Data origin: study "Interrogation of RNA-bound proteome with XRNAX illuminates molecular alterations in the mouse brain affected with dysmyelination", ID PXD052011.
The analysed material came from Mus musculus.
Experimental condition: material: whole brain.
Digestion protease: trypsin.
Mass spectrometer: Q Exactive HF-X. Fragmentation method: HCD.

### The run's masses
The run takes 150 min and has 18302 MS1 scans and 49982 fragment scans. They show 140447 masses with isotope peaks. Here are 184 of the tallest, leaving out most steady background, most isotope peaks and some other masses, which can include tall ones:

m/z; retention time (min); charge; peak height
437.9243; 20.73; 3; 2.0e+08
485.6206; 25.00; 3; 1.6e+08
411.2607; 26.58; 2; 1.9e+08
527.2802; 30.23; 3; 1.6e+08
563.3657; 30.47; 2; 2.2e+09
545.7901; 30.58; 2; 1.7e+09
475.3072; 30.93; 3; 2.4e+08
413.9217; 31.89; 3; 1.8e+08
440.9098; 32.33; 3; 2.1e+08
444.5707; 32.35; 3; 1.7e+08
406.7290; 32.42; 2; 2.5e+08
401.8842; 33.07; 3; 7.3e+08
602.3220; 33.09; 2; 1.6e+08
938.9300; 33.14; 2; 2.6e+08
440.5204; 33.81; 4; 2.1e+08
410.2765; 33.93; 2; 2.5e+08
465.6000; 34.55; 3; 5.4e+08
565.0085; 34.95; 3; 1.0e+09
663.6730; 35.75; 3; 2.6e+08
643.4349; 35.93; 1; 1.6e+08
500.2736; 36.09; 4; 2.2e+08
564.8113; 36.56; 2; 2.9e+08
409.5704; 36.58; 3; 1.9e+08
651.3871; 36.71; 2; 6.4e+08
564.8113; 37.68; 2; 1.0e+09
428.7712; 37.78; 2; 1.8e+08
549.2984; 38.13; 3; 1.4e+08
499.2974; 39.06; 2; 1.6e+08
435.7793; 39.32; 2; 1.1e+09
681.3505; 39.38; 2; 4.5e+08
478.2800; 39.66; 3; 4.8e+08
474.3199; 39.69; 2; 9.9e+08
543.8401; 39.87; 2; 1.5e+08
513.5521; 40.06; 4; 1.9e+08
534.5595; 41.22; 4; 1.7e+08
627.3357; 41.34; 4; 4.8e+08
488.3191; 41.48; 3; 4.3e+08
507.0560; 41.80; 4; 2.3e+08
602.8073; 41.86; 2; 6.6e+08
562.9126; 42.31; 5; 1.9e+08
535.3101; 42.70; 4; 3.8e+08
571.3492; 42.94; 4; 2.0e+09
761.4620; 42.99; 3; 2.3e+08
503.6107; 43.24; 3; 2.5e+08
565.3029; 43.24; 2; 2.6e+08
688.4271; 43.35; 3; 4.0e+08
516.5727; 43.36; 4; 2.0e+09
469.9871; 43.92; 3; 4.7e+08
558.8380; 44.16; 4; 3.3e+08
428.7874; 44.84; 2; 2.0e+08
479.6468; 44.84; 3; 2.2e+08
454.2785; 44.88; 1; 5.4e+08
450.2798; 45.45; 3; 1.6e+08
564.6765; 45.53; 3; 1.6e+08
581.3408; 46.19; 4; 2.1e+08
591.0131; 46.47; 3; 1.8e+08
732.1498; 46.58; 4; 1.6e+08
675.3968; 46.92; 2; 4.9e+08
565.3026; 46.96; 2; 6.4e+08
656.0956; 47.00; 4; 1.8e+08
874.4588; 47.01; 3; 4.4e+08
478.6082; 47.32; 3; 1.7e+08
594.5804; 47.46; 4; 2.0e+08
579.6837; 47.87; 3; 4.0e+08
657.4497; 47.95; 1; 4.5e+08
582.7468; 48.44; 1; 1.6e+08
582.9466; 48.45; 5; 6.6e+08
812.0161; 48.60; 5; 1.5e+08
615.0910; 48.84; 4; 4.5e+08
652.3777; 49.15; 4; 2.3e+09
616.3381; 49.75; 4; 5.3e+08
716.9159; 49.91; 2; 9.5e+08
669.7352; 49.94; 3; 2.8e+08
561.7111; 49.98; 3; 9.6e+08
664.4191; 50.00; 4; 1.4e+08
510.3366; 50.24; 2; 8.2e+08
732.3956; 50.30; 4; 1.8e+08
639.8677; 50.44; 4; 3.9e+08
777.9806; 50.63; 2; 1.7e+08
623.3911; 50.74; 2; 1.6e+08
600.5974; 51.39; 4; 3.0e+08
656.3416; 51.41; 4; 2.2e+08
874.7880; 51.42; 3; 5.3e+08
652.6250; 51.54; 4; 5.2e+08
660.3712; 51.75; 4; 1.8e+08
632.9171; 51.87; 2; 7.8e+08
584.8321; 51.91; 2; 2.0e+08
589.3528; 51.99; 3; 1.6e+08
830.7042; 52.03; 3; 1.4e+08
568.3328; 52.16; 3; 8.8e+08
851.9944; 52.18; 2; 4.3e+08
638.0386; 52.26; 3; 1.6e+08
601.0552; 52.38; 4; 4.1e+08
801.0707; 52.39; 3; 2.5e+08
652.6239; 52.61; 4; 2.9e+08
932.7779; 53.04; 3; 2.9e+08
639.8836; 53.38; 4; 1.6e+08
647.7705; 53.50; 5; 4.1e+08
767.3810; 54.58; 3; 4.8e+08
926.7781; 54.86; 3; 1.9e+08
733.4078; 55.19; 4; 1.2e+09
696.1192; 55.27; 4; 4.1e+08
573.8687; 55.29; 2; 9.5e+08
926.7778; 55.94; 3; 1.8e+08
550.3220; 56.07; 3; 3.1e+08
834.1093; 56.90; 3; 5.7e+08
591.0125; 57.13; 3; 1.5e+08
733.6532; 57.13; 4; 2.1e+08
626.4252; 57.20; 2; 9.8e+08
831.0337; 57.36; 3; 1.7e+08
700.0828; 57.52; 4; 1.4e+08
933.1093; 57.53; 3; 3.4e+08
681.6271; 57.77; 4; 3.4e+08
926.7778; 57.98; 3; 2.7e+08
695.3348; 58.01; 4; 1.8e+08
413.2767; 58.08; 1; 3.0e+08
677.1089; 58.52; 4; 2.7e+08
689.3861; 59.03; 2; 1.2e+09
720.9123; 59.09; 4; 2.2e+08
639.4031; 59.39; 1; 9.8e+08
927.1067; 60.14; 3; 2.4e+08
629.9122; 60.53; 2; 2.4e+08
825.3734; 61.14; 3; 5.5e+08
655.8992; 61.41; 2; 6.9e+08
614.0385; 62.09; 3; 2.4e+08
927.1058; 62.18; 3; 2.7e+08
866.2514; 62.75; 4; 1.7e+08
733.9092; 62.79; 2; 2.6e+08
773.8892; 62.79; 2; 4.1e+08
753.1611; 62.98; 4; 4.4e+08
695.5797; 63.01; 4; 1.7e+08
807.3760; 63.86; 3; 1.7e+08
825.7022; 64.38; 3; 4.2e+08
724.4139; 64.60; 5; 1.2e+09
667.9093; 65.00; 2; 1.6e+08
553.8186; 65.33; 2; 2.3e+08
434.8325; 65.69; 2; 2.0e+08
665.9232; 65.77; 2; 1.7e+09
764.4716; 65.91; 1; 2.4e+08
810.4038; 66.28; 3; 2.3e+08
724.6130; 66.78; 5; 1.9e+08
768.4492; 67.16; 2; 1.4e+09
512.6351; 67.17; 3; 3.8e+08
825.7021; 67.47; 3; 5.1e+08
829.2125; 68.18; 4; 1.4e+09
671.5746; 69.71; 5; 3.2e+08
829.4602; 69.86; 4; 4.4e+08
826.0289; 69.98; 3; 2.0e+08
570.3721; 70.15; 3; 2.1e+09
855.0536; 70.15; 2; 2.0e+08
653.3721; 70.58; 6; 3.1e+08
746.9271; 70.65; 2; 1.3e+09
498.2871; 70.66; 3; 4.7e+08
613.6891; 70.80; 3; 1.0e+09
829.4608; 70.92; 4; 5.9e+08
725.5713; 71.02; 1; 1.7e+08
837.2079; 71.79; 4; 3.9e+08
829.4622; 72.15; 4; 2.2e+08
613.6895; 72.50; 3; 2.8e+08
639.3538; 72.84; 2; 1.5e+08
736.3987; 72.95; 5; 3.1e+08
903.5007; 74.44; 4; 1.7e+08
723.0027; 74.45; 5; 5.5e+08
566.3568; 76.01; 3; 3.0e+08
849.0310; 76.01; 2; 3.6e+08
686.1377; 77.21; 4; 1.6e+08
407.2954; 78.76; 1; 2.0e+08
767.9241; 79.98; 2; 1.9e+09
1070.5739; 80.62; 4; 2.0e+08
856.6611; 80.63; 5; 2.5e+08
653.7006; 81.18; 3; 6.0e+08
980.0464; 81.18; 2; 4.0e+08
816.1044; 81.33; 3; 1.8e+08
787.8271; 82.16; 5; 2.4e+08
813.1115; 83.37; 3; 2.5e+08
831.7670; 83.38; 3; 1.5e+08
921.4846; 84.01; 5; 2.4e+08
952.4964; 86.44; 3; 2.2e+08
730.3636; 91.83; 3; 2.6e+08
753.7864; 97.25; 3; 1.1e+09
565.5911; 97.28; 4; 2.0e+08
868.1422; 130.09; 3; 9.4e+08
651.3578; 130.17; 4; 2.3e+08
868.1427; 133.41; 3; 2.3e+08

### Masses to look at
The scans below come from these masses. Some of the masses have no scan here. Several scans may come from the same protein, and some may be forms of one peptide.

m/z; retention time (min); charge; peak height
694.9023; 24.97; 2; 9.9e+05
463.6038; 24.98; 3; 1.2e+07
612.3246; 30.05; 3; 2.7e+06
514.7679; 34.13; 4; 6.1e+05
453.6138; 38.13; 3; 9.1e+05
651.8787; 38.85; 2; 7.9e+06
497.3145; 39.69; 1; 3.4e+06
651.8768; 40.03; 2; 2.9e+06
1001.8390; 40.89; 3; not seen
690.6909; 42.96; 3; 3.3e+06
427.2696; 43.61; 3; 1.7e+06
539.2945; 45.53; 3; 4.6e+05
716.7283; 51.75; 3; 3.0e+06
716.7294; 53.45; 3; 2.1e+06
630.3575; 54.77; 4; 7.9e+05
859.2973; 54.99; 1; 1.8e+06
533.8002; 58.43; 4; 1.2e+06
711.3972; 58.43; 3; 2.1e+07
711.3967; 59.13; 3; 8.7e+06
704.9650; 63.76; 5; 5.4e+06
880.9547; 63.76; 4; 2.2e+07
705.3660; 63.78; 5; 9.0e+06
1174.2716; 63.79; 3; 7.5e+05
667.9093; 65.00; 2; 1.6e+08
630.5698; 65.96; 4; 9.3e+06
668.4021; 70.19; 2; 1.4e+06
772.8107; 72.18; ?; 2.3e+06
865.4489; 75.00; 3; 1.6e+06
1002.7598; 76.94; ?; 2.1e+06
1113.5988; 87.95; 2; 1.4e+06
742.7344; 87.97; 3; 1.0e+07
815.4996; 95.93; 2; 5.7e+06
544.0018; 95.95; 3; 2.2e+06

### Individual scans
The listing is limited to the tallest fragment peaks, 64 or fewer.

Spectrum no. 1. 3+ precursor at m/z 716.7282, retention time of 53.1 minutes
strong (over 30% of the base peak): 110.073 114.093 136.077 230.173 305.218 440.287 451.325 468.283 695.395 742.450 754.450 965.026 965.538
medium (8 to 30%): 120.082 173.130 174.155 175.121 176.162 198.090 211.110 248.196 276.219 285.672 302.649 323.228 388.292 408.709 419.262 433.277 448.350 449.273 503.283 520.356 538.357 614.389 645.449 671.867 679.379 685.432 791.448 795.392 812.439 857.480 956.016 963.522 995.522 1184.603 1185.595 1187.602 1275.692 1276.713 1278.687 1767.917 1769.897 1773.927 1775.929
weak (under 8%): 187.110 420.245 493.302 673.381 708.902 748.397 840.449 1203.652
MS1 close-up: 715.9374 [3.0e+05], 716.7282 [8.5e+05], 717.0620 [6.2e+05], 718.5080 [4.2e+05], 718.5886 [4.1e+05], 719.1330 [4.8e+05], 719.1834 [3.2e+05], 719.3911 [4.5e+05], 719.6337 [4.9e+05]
What each peak is: 120.08 is immonium F | 136.08 is immonium Y | 305.22 is cleaved tag | 451.33 is y1 | 503.28 is b2-64 | 538.36 is y2 | 685.43 is y3 | 695.40 is precursor-64^3 | 742.45 is y4 | 791.45 is y8^2 | 795.39 is b4-64 | 840.45 is y5-17 | 857.48 is y5
Best candidate: [+304.2071]-M[+15.9949]DYEK[+304.2071]N[+0.9840]GFSK[+304.2071] (prob. 99%)

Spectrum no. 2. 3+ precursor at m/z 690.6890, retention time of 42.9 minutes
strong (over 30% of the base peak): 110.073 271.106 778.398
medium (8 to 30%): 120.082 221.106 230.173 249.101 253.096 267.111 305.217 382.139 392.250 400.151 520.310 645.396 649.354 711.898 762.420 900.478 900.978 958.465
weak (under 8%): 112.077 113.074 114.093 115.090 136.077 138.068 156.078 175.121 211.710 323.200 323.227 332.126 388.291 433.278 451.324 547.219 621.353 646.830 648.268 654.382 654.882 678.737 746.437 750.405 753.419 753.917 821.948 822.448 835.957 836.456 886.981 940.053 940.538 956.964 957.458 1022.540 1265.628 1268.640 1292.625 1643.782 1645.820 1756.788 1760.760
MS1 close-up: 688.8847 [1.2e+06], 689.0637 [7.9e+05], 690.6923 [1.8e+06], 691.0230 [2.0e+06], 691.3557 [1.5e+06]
What each peak is: 110.07 is immonium H | 120.08 is immonium F | 249.10 is EH-18 internal | 253.10 is y2-18 | 267.11 is EH internal | 271.11 is y2 | 305.22 is cleaved tag | 382.14 is y3-18 | 392.25 is b1 | 400.15 is y3 | 520.31 is b2 | 547.22 is y4 | 621.35 is a3 | 645.40 is PK[+304.2071]D internal | 646.83 is y8^2 | 648.27 is y5 | 649.35 is b3 | 654.38 is b6^2 | 654.88 is b6^2 13C | 711.90 is b7^2 | 750.41 is a4 | 753.42 is b8-18^2 | 753.92 is b8-18^2 13C | 762.42 is b8^2 | 778.40 is b4 | 835.96 is b9^2 | 836.46 is b9^2 13C | 900.48 is b10^2 | 900.98 is b10^2 13C
Best candidate: [+304.2071]-SQEEPK[+304.2071]DTFEHD (prob. 99%)

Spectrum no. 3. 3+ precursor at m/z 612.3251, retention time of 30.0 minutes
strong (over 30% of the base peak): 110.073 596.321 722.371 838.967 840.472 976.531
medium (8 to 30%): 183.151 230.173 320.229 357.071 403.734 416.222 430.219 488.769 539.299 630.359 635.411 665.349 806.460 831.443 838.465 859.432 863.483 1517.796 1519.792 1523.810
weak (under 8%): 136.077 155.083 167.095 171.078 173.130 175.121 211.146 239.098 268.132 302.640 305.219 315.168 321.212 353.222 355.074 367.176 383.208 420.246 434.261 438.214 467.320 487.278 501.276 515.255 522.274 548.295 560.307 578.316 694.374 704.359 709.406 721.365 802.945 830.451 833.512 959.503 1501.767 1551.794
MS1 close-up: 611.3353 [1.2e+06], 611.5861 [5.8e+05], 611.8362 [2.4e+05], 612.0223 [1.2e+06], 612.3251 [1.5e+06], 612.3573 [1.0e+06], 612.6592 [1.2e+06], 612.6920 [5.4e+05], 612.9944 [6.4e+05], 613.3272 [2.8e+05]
What each peak is: 110.07 is immonium H | 155.08 is GP internal | 171.08 is P[+15.9949]G internal | 175.12 is y1 | 183.15 is PI-28 internal | 211.15 is PI internal | 268.13 is P[+15.9949]GP internal | 305.22 is cleaved tag | 403.73 is y8^2 | 420.25 is b1 | 430.22 is b6^2 | 488.77 is y10^2 | 515.26 is b8^2 | 522.27 is y5-17 | 539.30 is y5 | 560.31 is b3-18 | 578.32 is b3 | 596.32 is y6 | 665.35 is b4 | 694.37 is a5 | 704.36 is b5-18 | 709.41 is y7 | 722.37 is b5 | 806.46 is y8 | 859.43 is b6 | 863.48 is y9 | 959.50 is y10-17 | 976.53 is y10
Best candidate: [+304.2071]-DGTSGHP[+15.9949]GPIGPP[+15.9949]GPR (prob. 65%)

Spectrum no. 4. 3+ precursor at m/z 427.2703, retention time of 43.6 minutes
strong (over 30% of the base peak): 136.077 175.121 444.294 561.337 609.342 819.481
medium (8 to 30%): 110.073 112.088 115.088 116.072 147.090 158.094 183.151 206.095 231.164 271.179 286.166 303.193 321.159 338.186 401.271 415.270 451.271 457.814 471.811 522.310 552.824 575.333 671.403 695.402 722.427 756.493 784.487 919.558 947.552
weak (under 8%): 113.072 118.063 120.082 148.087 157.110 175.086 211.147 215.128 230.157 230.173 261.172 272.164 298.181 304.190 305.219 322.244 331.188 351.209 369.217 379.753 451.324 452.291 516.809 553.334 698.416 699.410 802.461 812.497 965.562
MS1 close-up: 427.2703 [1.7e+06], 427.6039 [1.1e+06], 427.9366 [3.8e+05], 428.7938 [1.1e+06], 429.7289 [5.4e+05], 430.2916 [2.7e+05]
What each peak is: 112.09 is immonium R-17 | 136.08 is immonium Y | 157.11 is y1-18 | 158.09 is y1-17 | 175.12 is y1 | 183.15 is PL-28 internal | 211.15 is PL internal | 231.16 is b1^2 | 271.18 is b2-17^2 | 272.16 is LSA internal | 298.18 is PLS internal | 305.22 is cleaved tag | 321.16 is y2-17 | 338.19 is y2 | 369.22 is PLSA internal | 379.75 is b4^2 | 415.27 is b5^2 | 451.27 is y3 | 471.81 is b6^2 | 522.31 is y4 | 609.34 is y5 | 722.43 is y6 | 802.46 is y7-17 | 812.50 is b5-17 | 819.48 is y7
Best candidate: [+304.2071]-RPLSALYR (prob. 99%)

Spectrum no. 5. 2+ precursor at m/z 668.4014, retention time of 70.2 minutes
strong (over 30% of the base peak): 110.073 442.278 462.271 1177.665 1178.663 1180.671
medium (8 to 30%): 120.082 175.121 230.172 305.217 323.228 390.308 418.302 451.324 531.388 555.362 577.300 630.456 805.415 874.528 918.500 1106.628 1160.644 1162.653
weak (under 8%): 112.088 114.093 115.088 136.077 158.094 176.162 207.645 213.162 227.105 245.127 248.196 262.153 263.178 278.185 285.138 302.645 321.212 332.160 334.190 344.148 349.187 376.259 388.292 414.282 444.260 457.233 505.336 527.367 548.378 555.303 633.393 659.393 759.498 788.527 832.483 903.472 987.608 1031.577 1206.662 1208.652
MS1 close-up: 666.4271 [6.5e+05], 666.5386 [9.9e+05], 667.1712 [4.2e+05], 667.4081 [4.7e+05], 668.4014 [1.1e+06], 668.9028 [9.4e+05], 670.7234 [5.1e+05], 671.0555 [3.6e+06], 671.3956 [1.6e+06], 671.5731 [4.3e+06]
What each peak is: 112.09 is immonium R-17 | 158.09 is y1-17 | 175.12 is y1 | 245.13 is y2-17 | 262.15 is y2 | 305.22 is cleaved tag | 332.16 is y3-17 | 344.15 is VEN[+0.9840] internal | 349.19 is y3 | 390.31 is a1 | 418.30 is b1 | 444.26 is y4-18 | 457.23 is IVEN[+0.9840] internal | 462.27 is y4 | 531.39 is b2 | 577.30 is y5 | 630.46 is b3 | 659.39 is precursor-18^2 | 759.50 is b4 | 805.42 is y7 | 874.53 is b5 | 918.50 is y8 | 987.61 is b6
Best candidate: [+304.2071]-LIVEN[+0.9840]LSSR (prob. 99%)

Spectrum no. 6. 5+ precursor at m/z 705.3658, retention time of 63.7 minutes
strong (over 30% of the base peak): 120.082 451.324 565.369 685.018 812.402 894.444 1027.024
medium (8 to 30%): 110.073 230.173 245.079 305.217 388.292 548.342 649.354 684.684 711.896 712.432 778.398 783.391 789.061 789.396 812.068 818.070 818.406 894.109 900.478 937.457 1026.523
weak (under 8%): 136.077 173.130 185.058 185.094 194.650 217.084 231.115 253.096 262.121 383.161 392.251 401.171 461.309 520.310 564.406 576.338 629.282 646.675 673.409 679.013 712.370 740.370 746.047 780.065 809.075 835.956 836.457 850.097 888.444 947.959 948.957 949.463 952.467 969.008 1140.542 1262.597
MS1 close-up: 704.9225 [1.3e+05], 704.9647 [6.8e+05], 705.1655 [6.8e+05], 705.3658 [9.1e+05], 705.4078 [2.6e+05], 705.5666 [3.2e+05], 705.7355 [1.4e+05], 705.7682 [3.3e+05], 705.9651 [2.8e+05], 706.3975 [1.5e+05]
What each peak is: 110.07 is immonium H | 120.08 is immonium F | 185.09 is PS internal | 217.08 is DT internal | 245.08 is DE internal | 253.10 is HD internal | 262.12 is FN internal | 305.22 is cleaved tag | 392.25 is b1 | 401.17 is PSES internal | 451.32 is y1 | 520.31 is b2 | 548.34 is y2-17 | 565.37 is y2 | 629.28 is PSESID internal | 649.35 is b3 | 684.68 is b12^3 | 685.02 is b12^3 13C | 711.90 is b7^2 | 712.43 is y3 | 746.05 is b14^3 | 778.40 is b4 | 789.06 is b15^3 | 789.40 is b15^3 13C | 818.07 is b16^3 | 818.41 is b16^3 13C | 835.96 is b9^2 | 836.46 is b9^2 13C | 894.11 is b18^3 | 894.44 is b18^3 13C | 900.48 is b10^2 | 969.01 is b11^2 | 1026.52 is b12^2 | 1027.02 is b12^2 13C
Best candidate: [+304.2071]-SQEEPK[+304.2071]DTFEHDPSESIDEFNK[+304.2071] at M+2 (prob. 99%)

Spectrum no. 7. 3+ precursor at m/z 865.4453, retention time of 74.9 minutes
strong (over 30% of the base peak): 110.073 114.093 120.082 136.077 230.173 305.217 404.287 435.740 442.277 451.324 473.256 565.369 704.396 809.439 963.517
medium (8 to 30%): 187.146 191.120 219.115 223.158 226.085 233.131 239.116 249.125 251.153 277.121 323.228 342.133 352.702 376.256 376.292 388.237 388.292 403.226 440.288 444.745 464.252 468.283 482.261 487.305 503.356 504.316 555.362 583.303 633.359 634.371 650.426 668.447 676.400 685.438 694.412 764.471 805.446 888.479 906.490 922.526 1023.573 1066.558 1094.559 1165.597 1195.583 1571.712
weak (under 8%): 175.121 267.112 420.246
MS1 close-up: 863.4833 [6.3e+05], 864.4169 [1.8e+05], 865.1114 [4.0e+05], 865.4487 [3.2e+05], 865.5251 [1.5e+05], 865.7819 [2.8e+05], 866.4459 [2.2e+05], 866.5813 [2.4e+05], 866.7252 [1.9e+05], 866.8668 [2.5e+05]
What each peak is: 120.08 is immonium F | 305.22 is cleaved tag | 376.26 is b1 | 451.32 is y1 | 504.32 is b2 | 565.37 is y2 | 633.36 is b3 | 676.40 is y3-18 | 694.41 is y3 | 704.40 is b4 | 805.45 is b5 | 809.44 is y4 | 888.48 is b6-18 | 906.49 is b6 | 922.53 is y5 | 963.52 is b7 | 1023.57 is y6 | 1066.56 is a8 | 1094.56 is b8 | 1165.60 is b9
Best candidate: [+304.2071]-AQEATTGMAFEETIDENK[+304.2071] at M+1 (prob. 99%)

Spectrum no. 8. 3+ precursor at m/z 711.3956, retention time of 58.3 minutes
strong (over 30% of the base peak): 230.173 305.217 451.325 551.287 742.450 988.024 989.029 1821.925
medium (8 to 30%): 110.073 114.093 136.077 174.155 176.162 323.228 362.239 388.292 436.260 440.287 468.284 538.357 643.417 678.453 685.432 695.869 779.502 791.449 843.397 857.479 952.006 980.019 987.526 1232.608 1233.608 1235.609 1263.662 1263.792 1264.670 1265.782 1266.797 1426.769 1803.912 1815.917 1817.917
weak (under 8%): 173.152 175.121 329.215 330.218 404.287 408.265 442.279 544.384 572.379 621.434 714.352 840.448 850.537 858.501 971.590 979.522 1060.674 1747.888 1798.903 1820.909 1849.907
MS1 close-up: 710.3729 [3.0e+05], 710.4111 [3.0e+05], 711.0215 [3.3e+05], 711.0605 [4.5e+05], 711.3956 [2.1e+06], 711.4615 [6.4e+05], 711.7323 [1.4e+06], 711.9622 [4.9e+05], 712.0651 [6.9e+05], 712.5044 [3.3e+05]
Compared with scan 1, this peptide measures about 16.00 Da lighter. The peaks in common include scan 1's y1, y2, y3, y4, y5 and y8^2.
What each peak is: 136.08 is immonium Y | 305.22 is cleaved tag | 408.27 is a1 | 436.26 is b1 | 451.33 is y1 | 538.36 is y2 | 551.29 is b2 | 685.43 is y3 | 695.87 is b6^2 | 714.35 is b3 | 742.45 is y4 | 791.45 is y8^2 | 840.45 is y5-17 | 843.40 is b4 | 857.48 is y5
Best candidate: [+304.2071]-MDYEK[+304.2071]N[+0.9840]GFSK[+304.2071] (prob. 99%)

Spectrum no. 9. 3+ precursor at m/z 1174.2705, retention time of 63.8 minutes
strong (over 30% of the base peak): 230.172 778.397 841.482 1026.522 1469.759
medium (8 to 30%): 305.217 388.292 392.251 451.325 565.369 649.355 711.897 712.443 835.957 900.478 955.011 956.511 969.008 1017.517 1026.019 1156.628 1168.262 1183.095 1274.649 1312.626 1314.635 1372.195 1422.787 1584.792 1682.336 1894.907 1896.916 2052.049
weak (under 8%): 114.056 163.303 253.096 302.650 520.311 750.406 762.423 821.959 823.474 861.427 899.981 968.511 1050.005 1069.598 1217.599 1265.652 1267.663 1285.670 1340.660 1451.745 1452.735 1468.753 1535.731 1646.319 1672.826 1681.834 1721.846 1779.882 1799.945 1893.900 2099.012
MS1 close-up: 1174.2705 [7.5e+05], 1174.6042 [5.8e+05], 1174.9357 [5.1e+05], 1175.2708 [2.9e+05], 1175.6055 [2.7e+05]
Compared with scan 2, the neutral mass is about 1450.74 Da heavier. Recurring here: scan 2's b1, b2, b3, b4, b7^2, b8^2, b9^2 and b10^2. Shifted by that mass, divided by the ion's charge: scan 2's y2 to 1721.85 (y12 here), y5 to 2099.01 (y15 here), y8^2 to 1372.20 (y18^2 here).
What each peak is: 253.10 is HD internal | 305.22 is cleaved tag | 392.25 is b1 | 451.33 is y1 | 520.31 is b2 | 565.37 is y2 | 649.36 is b3 | 711.90 is b7^2 | 712.44 is y3 | 750.41 is a4 | 762.42 is b8^2 | 778.40 is b4 | 823.47 is y4-18 | 835.96 is b9^2 | 841.48 is y4 | 861.43 is y12^2 | 900.48 is b10^2 | 956.51 is y5 | 969.01 is b11^2 | 1017.52 is b12-18^2 | 1026.52 is b12^2 | 1050.01 is y15^2 | 1069.60 is y6 | 1156.63 is y7 | 1168.26 is precursor-18^3 | 1183.10 is b15^2 | 1217.60 is b16-18^2 | 1267.66 is y8-18 | 1285.67 is y8 | 1340.66 is b18^2 | 1372.20 is y18^2 | 1422.79 is b7 | 1451.75 is y10-18 | 1452.74 is y10-17 | 1469.76 is y10 | 1535.73 is b21^2 | 1584.79 is y11 | 1721.85 is y12 | 1799.95 is b10 | 2052.05 is b12 | 2099.01 is y15
Best candidate: [+304.2071]-SQEEPK[+304.2071]DTFEHDPSESIDEFNK[+304.2071] (prob. 99%)

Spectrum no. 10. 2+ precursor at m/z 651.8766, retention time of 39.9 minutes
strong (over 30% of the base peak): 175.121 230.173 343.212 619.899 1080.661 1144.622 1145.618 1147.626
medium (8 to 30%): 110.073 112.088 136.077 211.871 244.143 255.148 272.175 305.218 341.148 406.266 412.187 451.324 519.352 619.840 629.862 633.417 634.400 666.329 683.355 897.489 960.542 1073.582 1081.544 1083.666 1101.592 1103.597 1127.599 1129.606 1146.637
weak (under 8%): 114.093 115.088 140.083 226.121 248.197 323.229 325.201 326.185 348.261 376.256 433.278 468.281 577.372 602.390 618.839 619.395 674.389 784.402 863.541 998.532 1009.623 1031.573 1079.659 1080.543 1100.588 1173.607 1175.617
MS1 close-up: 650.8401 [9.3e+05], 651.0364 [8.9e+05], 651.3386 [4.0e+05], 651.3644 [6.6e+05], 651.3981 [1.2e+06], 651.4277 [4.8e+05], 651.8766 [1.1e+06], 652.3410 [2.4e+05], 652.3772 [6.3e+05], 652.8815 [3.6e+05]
What each peak is: 112.09 is immonium R-17 | 175.12 is y1 | 255.15 is y2-17 | 272.18 is y2 | 305.22 is cleaved tag | 325.20 is y3-18 | 326.19 is y3-17 | 341.15 is PQN[+0.9840] internal | 343.21 is y3 | 406.27 is b1 | 412.19 is PQN[+0.9840]A internal | 519.35 is b2 | 602.39 is b3-18 | 666.33 is y6-17 | 683.36 is y6 | 784.40 is y7 | 897.49 is y8 | 960.54 is b6 | 1031.57 is b7
Best candidate: [+304.2071]-TITPQN[+0.9840]APR (prob. 98%)

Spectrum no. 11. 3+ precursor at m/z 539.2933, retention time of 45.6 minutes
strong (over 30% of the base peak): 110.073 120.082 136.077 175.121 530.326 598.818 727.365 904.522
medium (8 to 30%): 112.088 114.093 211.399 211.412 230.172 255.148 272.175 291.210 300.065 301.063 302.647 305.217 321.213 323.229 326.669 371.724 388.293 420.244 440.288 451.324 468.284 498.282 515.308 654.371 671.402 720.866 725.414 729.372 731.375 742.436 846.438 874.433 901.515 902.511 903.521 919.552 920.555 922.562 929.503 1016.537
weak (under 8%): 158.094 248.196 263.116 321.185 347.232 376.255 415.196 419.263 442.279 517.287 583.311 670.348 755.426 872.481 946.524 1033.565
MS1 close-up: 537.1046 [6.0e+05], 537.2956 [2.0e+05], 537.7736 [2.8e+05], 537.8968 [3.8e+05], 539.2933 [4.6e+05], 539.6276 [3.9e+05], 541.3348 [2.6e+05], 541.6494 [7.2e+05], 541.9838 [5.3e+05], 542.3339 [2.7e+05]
What each peak is: 112.09 is immonium R-17 | 120.08 is immonium F | 136.08 is immonium Y | 158.09 is y1-17 | 175.12 is y1 | 255.15 is y2-17 | 272.18 is y2 | 305.22 is cleaved tag | 371.72 is y7^2 | 420.24 is b1 | 498.28 is y4-17 | 515.31 is y4 | 517.29 is y10^2 | 583.31 is b2 | 598.82 is y11^2 | 654.37 is y6-17 | 670.35 is b3 | 671.40 is y6 | 725.41 is y7-17 | 727.37 is b4 | 742.44 is y7 | 846.44 is a5 | 872.48 is y8-17 | 874.43 is b5 | 929.50 is y9-17 | 946.52 is y9 | 1016.54 is y10-17 | 1033.57 is y10
Best candidate: [+304.2071]-DYSGFAGVSRPR (prob. 99%)

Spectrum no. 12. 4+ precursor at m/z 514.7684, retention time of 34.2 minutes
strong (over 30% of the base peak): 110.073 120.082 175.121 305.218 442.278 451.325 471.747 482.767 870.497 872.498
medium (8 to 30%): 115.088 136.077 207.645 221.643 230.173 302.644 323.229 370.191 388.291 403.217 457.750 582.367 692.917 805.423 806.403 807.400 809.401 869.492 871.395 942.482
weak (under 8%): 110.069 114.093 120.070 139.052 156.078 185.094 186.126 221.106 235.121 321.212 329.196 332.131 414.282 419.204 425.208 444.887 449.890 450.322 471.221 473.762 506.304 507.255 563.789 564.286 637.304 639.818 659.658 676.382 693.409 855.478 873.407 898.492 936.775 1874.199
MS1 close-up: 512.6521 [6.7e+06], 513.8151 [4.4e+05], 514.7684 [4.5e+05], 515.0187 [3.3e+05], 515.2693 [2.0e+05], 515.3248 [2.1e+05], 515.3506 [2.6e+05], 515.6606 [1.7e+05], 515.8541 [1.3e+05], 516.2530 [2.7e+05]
What each peak is: 110.07 is immonium H | 120.08 is immonium F | 221.64 is b1^2 | 305.22 is cleaved tag | 332.13 is PSM[+15.9949] internal | 403.22 is b4^2 | 414.28 is a1 | 425.21 is b8^3 | 442.28 is b1 | 451.33 is y1 | 471.75 is b5^2 | 563.79 is b7^2 | 564.29 is b7^2 13C | 582.37 is y2 | 637.30 is b8^2 | 676.38 is b3 | 805.42 is b4 | 942.48 is b5
Best candidate: [+304.2071]-HFSEHPSM[+15.9949]SNMK[+304.2071] (prob. 99%)

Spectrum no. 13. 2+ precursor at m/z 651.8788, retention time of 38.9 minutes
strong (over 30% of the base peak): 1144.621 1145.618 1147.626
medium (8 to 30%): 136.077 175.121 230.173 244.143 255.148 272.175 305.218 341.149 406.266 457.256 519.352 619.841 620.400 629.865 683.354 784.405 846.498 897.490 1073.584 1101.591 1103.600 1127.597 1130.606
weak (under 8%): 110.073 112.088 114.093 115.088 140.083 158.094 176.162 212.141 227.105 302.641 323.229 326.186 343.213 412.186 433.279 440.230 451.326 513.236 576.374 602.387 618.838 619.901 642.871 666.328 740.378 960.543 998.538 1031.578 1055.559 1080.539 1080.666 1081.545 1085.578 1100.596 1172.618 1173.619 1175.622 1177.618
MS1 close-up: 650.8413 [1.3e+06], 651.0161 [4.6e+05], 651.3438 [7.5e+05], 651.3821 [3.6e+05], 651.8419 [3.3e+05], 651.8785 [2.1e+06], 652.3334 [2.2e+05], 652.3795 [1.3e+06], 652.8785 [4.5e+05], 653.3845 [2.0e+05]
Same precursor as scan 10. A modification may sit on another residue here, which would move the fragments between the two sites. The peaks in common include scan 10's b6, b7, y1, y2, y3, y6, y7 and y8.
What each peak is: 112.09 is immonium R-17 | 158.09 is y1-17 | 175.12 is y1 | 255.15 is y2-17 | 272.18 is y2 | 305.22 is cleaved tag | 326.19 is y3-17 | 341.15 is PQ[+0.9840]N internal | 343.21 is y3 | 406.27 is b1 | 412.19 is PQ[+0.9840]NA internal | 440.23 is y4-17 | 457.26 is y4 | 519.35 is b2 | 602.39 is b3-18 | 620.40 is b3 | 642.87 is precursor-18^2 | 666.33 is y6-17 | 683.35 is y6 | 784.41 is y7 | 846.50 is b5 | 897.49 is y8 | 960.54 is b6 | 1031.58 is b7
Best candidate: [+304.2071]-TITPQ[+0.9840]NAPR (prob. 98%)

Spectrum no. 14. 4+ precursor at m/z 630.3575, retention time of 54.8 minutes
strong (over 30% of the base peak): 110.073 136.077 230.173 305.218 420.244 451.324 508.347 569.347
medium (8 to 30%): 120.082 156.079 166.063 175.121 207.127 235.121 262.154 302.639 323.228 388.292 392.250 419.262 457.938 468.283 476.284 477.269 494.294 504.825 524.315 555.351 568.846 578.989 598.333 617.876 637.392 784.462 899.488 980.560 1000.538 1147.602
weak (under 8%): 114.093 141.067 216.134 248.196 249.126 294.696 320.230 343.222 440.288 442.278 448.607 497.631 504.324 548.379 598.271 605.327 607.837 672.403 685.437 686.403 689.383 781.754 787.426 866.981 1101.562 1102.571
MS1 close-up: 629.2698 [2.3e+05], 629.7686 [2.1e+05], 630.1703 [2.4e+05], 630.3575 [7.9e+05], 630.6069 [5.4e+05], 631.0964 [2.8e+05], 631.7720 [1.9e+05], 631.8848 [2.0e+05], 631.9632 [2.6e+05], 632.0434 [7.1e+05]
What each peak is: 110.07 is immonium H | 120.08 is immonium F | 207.13 is PH-28 internal | 235.12 is PH internal | 249.13 is FT internal | 305.22 is cleaved tag | 392.25 is b1 | 451.32 is y1 | 457.94 is b7^3 | 504.83 is b4^2 | 508.35 is y2 | 569.35 is b5^2 | 578.99 is b10^3 | 598.27 is PHFTD internal | 617.88 is b6^2 | 637.39 is y3 | 686.40 is b7^2 | 784.46 is y4 | 899.49 is y5 | 980.56 is PSK[+304.2071]EPH internal | 1000.54 is y6 | 1147.60 is y7
Best candidate: [+304.2071]-SPSK[+304.2071]EPHFTDFEGK[+304.2071] (prob. 99%)

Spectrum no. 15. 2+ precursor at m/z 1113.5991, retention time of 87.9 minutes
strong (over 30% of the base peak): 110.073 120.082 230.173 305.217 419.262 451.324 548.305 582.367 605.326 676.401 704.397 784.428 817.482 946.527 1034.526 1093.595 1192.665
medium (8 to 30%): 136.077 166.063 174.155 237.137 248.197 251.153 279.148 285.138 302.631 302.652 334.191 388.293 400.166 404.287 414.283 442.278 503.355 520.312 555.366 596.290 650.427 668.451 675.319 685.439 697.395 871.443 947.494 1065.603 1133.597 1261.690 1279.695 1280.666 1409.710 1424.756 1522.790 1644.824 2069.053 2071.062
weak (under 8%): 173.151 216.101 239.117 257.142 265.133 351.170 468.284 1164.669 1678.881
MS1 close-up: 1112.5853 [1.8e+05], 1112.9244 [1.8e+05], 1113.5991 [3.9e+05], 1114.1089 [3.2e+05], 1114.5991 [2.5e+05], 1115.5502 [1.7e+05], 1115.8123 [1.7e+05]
What each peak is: 120.08 is immonium F | 136.08 is immonium Y | 305.22 is cleaved tag | 419.26 is b1 | 451.32 is y1 | 520.31 is a2 | 548.31 is b2 | 582.37 is y2 | 605.33 is b3 | 676.40 is a4 | 697.40 is y3 | 704.40 is b4 | 784.43 is y4 | 817.48 is b5 | 946.53 is b6 | 947.49 is y5 | 1034.53 is y6 | 1065.60 is a7 | 1093.60 is b7 | 1133.60 is y7 | 1164.67 is a8 | 1192.67 is b8 | 1261.69 is b9-18 | 1279.70 is b9 | 1280.67 is y8 | 1409.71 is y9 | 1424.76 is b10-18 | 1522.79 is y10 | 1644.82 is b12 | 1678.88 is y12
Best candidate: [+304.2071]-NEGVIEFVSYSDMK[+304.2071] (prob. 99%)

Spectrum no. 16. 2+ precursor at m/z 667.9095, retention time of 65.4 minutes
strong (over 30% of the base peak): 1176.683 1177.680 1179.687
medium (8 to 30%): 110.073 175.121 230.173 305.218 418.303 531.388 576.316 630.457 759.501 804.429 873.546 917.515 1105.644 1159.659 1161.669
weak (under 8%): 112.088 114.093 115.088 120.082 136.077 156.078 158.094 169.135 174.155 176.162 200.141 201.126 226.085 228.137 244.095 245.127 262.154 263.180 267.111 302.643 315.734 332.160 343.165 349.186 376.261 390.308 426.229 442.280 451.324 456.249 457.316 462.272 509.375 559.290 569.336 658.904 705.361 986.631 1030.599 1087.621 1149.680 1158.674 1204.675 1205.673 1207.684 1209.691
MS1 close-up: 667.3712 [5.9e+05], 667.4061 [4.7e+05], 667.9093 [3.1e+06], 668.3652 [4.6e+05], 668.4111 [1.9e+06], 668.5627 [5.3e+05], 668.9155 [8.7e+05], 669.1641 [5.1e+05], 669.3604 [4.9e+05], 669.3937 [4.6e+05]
Relative to scan 5, this peptide measures about 0.98 Da lighter. Shared peaks include scan 5's b1, b2, b3, b4, y1, y2, y3 and y4. Moved by the same mass: scan 5's b5 to 873.55, b6 to 986.63, y5 to 576.32, y7 to 804.43, y8 to 917.52.
What each peak is: 112.09 is immonium R-17 | 158.09 is y1-17 | 175.12 is y1 | 245.13 is y2-17 | 262.15 is y2 | 305.22 is cleaved tag | 332.16 is y3-17 | 343.17 is VEN internal | 349.19 is y3 | 390.31 is a1 | 418.30 is b1 | 456.25 is IVEN internal | 462.27 is y4 | 531.39 is b2 | 559.29 is y5-17 | 576.32 is y5 | 630.46 is b3 | 658.90 is precursor-18^2 | 705.36 is y6 | 759.50 is b4 | 804.43 is y7 | 873.55 is b5 | 917.52 is y8 | 986.63 is b6
Best candidate: [+304.2071]-LIVENLSSR (prob. 99%)

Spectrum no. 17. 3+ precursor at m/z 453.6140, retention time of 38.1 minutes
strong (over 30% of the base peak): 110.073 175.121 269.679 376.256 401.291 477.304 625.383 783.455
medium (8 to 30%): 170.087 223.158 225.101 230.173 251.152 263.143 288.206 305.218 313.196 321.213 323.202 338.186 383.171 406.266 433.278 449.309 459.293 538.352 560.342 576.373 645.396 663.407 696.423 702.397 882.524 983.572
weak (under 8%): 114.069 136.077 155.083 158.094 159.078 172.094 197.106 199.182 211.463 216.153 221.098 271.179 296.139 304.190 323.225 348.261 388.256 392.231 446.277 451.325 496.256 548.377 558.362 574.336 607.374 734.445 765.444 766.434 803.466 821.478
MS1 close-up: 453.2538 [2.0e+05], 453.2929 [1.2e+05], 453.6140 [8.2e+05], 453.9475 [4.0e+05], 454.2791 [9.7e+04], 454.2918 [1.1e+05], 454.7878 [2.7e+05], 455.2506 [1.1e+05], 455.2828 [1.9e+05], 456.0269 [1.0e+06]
What each peak is: 110.07 is immonium H | 158.09 is y1-17 | 159.08 is SA internal | 175.12 is y1 | 197.11 is SH-28 internal | 223.16 is HI-28 internal | 225.10 is SH internal | 251.15 is HI internal | 269.68 is y4^2 | 271.18 is y2-17 | 288.21 is y2 | 296.14 is ASH internal | 304.19 is y5-18^2 | 305.22 is cleaved tag | 313.20 is y5^2 | 338.19 is SHI internal | 348.26 is a1 | 376.26 is b1 | 383.17 is SASH internal | 392.23 is y7^2 | 401.29 is y3 | 449.31 is a2 | 459.29 is b2-18 | 477.30 is b2 | 538.35 is y4 | 548.38 is a3 | 558.36 is b3-18 | 576.37 is b3 | 607.37 is y5-18 | 625.38 is y5 | 645.40 is b4-18 | 663.41 is b4 | 696.42 is y6 | 734.45 is b5 | 765.44 is y7-18 | 766.43 is y7-17 | 783.46 is y7 | 803.47 is b6-18 | 821.48 is b6 | 882.52 is y8 | 983.57 is y9
Best candidate: [+304.2071]-ATVSASHIIR (prob. 99%)

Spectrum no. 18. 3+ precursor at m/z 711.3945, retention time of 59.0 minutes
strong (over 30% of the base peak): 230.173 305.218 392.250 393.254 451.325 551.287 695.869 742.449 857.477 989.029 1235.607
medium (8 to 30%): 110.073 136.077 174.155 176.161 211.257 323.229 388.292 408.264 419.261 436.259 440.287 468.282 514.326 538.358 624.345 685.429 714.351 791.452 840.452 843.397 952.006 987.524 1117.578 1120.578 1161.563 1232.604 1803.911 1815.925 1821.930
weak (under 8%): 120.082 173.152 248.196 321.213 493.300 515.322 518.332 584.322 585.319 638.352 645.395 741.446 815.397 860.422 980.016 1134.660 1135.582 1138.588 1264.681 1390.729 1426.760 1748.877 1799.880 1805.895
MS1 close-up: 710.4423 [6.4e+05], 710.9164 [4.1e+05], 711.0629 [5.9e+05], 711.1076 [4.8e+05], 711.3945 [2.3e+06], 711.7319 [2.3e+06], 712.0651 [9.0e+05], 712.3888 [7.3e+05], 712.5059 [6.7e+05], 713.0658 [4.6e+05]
The same precursor as scan 8. Shared peaks include scan 8's b4, b6^2, y1, y2, y3, y4, y5 and y8^2.
What each peak is: 120.08 is immonium F | 136.08 is immonium Y | 305.22 is cleaved tag | 408.26 is a1 | 436.26 is b1 | 451.33 is y1 | 538.36 is y2 | 551.29 is b2 | 638.35 is b5^2 | 645.40 is y6^2 | 685.43 is y3 | 695.87 is b6^2 | 714.35 is b3 | 742.45 is y4 | 791.45 is y8^2 | 815.40 is a4 | 840.45 is y5-17 | 843.40 is b4 | 857.48 is y5 | 1390.73 is b6
Best candidate: [+304.2071]-MDYEK[+304.2071]N[+0.9840]GFSK[+304.2071] (prob. 99%)

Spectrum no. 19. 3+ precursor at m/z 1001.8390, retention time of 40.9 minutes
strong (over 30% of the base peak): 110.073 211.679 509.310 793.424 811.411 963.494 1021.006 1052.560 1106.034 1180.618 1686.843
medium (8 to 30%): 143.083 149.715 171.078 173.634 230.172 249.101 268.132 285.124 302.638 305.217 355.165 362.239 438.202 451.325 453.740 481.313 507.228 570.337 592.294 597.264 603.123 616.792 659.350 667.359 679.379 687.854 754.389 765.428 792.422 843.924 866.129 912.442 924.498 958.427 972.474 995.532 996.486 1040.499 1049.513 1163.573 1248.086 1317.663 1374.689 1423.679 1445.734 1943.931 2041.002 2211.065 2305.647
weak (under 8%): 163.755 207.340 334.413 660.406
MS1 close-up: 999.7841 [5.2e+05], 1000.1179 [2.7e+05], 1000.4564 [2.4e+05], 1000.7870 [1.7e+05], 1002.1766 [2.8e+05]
What each peak is: 110.07 is immonium H | 143.08 is AA internal | 171.08 is P[+15.9949]G internal | 268.13 is P[+15.9949]GP internal | 285.12 is P[+15.9949]GN internal | 305.22 is cleaved tag | 355.17 is PP[+15.9949]GS internal | 362.24 is b1 | 438.20 is P[+15.9949]GPP[+15.9949]G internal | 453.74 is y10-18^2 | 481.31 is a2 | 509.31 is b2 | 659.35 is y14^2 | 667.36 is y7 | 679.38 is b4 | 687.85 is y15^2 | 754.39 is y8 | 765.43 is a5 | 793.42 is b5 | 811.41 is y9 | 843.92 is y19^2 | 912.44 is b17^2 | 924.50 is y10 | 963.49 is b7 | 972.47 is y22^2 | 995.53 is y11 | 1021.01 is y23^2 | 1040.50 is b20^2 | 1049.51 is y24^2 | 1052.56 is y12 | 1106.03 is y25^2 | 1163.57 is y13-17 | 1180.62 is y13 | 1248.09 is y28^2 | 1317.66 is b11 | 1374.69 is y15 | 1445.73 is y16 | 1686.84 is y19 | 1943.93 is y22 | 2041.00 is y23 | 2211.07 is y25
Best candidate: [+304.2071]-GFP[+15.9949]GNP[+15.9949]GPP[+15.9949]GSP[+15.9949]GAAGHQGAIGSP[+15.9949]GPAGPR (prob. 65%)

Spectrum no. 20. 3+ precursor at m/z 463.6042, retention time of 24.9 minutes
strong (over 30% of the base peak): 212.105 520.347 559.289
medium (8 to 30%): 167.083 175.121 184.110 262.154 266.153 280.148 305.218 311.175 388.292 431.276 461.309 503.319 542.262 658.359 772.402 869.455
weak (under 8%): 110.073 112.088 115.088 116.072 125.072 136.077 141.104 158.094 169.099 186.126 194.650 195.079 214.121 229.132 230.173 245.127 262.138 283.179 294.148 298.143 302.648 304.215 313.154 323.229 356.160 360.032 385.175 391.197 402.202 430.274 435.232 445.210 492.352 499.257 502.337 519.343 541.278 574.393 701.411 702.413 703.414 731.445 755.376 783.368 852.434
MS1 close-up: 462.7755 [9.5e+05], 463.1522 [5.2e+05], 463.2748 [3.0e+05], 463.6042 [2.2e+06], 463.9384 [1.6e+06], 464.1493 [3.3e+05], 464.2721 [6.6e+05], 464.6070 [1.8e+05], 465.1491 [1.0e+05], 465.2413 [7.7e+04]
What each peak is: 112.09 is immonium R-17 | 141.10 is PA-28 internal | 158.09 is y1-17 | 169.10 is PA internal | 175.12 is y1 | 184.11 is PN-28 internal | 186.13 is NV-28 internal | 212.11 is PN internal | 214.12 is NV internal | 245.13 is y2-17 | 262.15 is y2 | 280.15 is y5^2 | 298.14 is PAE internal | 305.22 is cleaved tag | 311.18 is PNV internal | 385.18 is PAES internal | 391.20 is y3 | 435.23 is y8^2 | 445.21 is y4-17 | 492.35 is a2 | 502.34 is b2-18 | 503.32 is b2-17 | 520.35 is b2 | 541.28 is y5-18 | 542.26 is y5-17 | 559.29 is y5 | 658.36 is y6 | 731.45 is b4 | 755.38 is y7-17 | 772.40 is y7 | 852.43 is y8-17 | 869.46 is y8
Best candidate: SK[+304.2071]PNVPAESR (prob. 99%)

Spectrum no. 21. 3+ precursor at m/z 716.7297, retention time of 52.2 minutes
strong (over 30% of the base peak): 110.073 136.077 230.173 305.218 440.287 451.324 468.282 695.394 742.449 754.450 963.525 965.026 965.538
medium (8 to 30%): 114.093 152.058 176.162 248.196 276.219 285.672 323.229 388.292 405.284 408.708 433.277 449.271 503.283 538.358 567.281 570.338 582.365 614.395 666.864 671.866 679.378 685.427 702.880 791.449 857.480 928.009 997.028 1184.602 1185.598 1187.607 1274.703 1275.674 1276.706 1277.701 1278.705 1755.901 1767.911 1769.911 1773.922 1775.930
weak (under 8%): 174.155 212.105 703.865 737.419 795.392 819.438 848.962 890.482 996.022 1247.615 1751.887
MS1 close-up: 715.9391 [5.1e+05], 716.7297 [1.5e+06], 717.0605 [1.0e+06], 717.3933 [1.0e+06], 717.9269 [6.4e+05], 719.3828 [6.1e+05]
Same precursor as scan 1. The peaks in common include that scan's y1, y2, y3, y4, y5 and y8^2.
What each peak is: 136.08 is immonium Y | 305.22 is cleaved tag | 451.32 is y1 | 503.28 is b2-64 | 538.36 is y2 | 567.28 is b2 | 685.43 is y3 | 695.39 is precursor-64^3 | 703.87 is b6^2 | 742.45 is y4 | 791.45 is y8^2 | 795.39 is b4-64 | 848.96 is y9^2 | 857.48 is y5
Best candidate: [+304.2071]-M[+15.9949]DYEK[+304.2071]N[+0.9840]GFSK[+304.2071] (prob. 99%)

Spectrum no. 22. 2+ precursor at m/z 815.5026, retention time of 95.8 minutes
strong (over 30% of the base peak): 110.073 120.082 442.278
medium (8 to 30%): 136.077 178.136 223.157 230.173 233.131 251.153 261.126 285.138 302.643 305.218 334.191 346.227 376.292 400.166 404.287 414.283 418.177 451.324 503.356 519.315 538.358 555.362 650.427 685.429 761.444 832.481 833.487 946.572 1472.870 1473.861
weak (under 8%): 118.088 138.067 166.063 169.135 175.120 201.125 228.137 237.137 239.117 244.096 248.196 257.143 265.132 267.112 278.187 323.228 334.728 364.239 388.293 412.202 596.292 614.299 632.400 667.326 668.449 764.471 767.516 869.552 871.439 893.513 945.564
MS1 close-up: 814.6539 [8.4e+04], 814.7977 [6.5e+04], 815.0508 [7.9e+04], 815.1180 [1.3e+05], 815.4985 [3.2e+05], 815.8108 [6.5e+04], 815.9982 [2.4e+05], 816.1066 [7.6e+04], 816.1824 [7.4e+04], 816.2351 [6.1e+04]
What each peak is: 120.08 is immonium F | 305.22 is cleaved tag | 376.29 is a1 | 404.29 is b1 | 451.32 is y1 | 519.32 is b2 | 538.36 is y2 | 632.40 is b3 | 685.43 is y3 | 761.44 is b4 | 832.48 is b5 | 833.49 is b5 13C | 869.55 is y5 | 945.56 is b6
Best candidate: [+304.2071]-VDIEAIFSK[+304.2071] (prob. 99%)

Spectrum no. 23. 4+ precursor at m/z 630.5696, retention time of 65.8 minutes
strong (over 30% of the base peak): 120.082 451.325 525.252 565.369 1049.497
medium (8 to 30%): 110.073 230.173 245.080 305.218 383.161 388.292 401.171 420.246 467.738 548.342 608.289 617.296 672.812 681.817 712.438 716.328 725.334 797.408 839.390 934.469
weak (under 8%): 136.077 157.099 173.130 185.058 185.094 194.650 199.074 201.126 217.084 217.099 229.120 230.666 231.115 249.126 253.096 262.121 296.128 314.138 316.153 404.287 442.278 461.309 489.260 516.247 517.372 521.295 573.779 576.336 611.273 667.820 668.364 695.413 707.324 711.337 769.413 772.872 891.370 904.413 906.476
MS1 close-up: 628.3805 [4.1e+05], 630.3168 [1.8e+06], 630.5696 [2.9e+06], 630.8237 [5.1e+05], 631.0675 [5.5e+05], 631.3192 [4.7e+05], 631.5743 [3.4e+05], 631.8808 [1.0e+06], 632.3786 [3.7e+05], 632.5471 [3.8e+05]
What each peak is: 110.07 is immonium H | 120.08 is immonium F | 157.10 is PS-28 internal | 173.13 is SI-28 internal | 185.09 is PS internal | 199.07 is SE-18 internal | 201.13 is SI internal | 217.08 is SE internal | 229.12 is ID internal | 231.12 is TF-18 internal | 245.08 is DE internal | 249.13 is TF internal | 253.10 is HD internal | 262.12 is FN internal | 296.13 is PSE-18 internal | 305.22 is cleaved tag | 314.14 is PSE internal | 316.15 is SID internal | 401.17 is PSES internal | 420.25 is b1 | 451.33 is y1 | 467.74 is b5^2 | 516.25 is b6-18^2 | 521.30 is b2 | 525.25 is b6^2 | 548.34 is y2-17 | 565.37 is y2 | 573.78 is b7^2 | 608.29 is b8-18^2 | 617.30 is b8^2 | 668.36 is b3 | 672.81 is b9-18^2 | 681.82 is b9^2 | 695.41 is y3-17 | 712.44 is y3 | 716.33 is b10-18^2 | 725.33 is b10^2 | 769.41 is a4 | 772.87 is b11-18^2 | 797.41 is b4 | 839.39 is b12^2 | 906.48 is a5 | 934.47 is b5 | 1049.50 is b6
Best candidate: [+304.2071]-DTFEHDPSESIDEFNK[+304.2071] at M+1 (prob. 99%)

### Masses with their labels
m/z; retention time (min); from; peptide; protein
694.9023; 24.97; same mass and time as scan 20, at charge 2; SK[+304.2071]PNVPAESR; Srsf4
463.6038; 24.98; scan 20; SK[+304.2071]PNVPAESR; Srsf4
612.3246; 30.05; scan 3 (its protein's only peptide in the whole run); [+304.2071]-DGTSGHP[+15.9949]GPIGPP[+15.9949]GPR (uncertain); Col3a1, if the peptide is right (rests on one peptide)
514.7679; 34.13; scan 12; [+304.2071]-HFSEHPSM[+15.9949]SNMK[+304.2071]; Htatsf1
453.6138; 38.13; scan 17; [+304.2071]-ATVSASHIIR; Abcb1a
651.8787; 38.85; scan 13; [+304.2071]-TITPQ[+0.9840]NAPR; Bclaf1
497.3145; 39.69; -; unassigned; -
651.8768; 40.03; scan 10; [+304.2071]-TITPQN[+0.9840]APR; Bclaf1
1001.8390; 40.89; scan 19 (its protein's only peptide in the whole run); [+304.2071]-GFP[+15.9949]GNP[+15.9949]GPP[+15.9949]GSP[+15.9949]GAAGHQGAIGSP[+15.9949]GPAGPR (uncertain); Col3a1, if the peptide is right (rests on one peptide)
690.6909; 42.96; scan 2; [+304.2071]-SQEEPK[+304.2071]DTFEHD; Bclaf1
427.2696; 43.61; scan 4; [+304.2071]-RPLSALYR; Ralyl
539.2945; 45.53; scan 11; [+304.2071]-DYSGFAGVSRPR; Bclaf1
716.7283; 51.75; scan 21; [+304.2071]-M[+15.9949]DYEK[+304.2071]N[+0.9840]GFSK[+304.2071]; Htatsf1
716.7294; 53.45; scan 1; [+304.2071]-M[+15.9949]DYEK[+304.2071]N[+0.9840]GFSK[+304.2071]; Htatsf1
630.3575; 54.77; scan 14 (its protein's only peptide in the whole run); [+304.2071]-SPSK[+304.2071]EPHFTDFEGK[+304.2071]; Slc38a3 (rests on one peptide)
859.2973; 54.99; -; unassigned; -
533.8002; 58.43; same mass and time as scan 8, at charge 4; [+304.2071]-MDYEK[+304.2071]N[+0.9840]GFSK[+304.2071]; Htatsf1
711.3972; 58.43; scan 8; [+304.2071]-MDYEK[+304.2071]N[+0.9840]GFSK[+304.2071]; Htatsf1
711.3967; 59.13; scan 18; [+304.2071]-MDYEK[+304.2071]N[+0.9840]GFSK[+304.2071]; Htatsf1
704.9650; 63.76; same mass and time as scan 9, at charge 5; [+304.2071]-SQEEPK[+304.2071]DTFEHDPSESIDEFNK[+304.2071]; Bclaf1
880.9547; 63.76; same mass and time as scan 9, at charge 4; [+304.2071]-SQEEPK[+304.2071]DTFEHDPSESIDEFNK[+304.2071]; Bclaf1
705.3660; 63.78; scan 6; [+304.2071]-SQEEPK[+304.2071]DTFEHDPSESIDEFNK[+304.2071] at M+2; Bclaf1
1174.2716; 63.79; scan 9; [+304.2071]-SQEEPK[+304.2071]DTFEHDPSESIDEFNK[+304.2071]; Bclaf1
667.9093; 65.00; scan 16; [+304.2071]-LIVENLSSR; Srsf4 (or a close relative)
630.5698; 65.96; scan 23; [+304.2071]-DTFEHDPSESIDEFNK[+304.2071] at M+1; Bclaf1
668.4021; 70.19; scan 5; [+304.2071]-LIVEN[+0.9840]LSSR; Srsf4 (or a close relative)
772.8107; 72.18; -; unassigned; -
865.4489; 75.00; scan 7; [+304.2071]-AQEATTGMAFEETIDENK[+304.2071] at M+1; Htatsf1
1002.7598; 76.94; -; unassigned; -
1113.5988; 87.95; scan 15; [+304.2071]-NEGVIEFVSYSDMK[+304.2071]; Srsf4
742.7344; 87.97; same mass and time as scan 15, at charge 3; [+304.2071]-NEGVIEFVSYSDMK[+304.2071]; Srsf4
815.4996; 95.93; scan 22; [+304.2071]-VDIEAIFSK[+304.2071]; Ralyl
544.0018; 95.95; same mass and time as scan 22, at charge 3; [+304.2071]-VDIEAIFSK[+304.2071]; Ralyl

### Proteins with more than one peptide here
- Scans 1, 7, 8, 12, 18 and 21: 3 peptides of 17S U2 SnRNP complex component HTATSF1 (Htatsf1, Q8BGC0). These scans cover residues 402-431 and 508-517 of its 757 residues.
- Scans 2, 6, 9, 10, 11, 13 and 23: 5 peptides of Bcl-2-associated transcription factor 1 (Bclaf1, Q8K019). These scans cover residues 183-204, 303-311 and 784-795 of its 919 residues.
- Scans 4 and 22: 2 peptides of RNA-binding Raly-like protein (Ralyl, Q8BTF8). These scans cover residues 36-44 and 104-111 of its 293 residues.
- Scans 5, 15, 16 and 20: 3 peptides of Serine/arginine-rich splicing factor 4 (Srsf4, Q8VE97). These scans cover residues 106-114, 141-154 and 445-454 of its 489 residues. 1 of the peptides could also come from a close relative.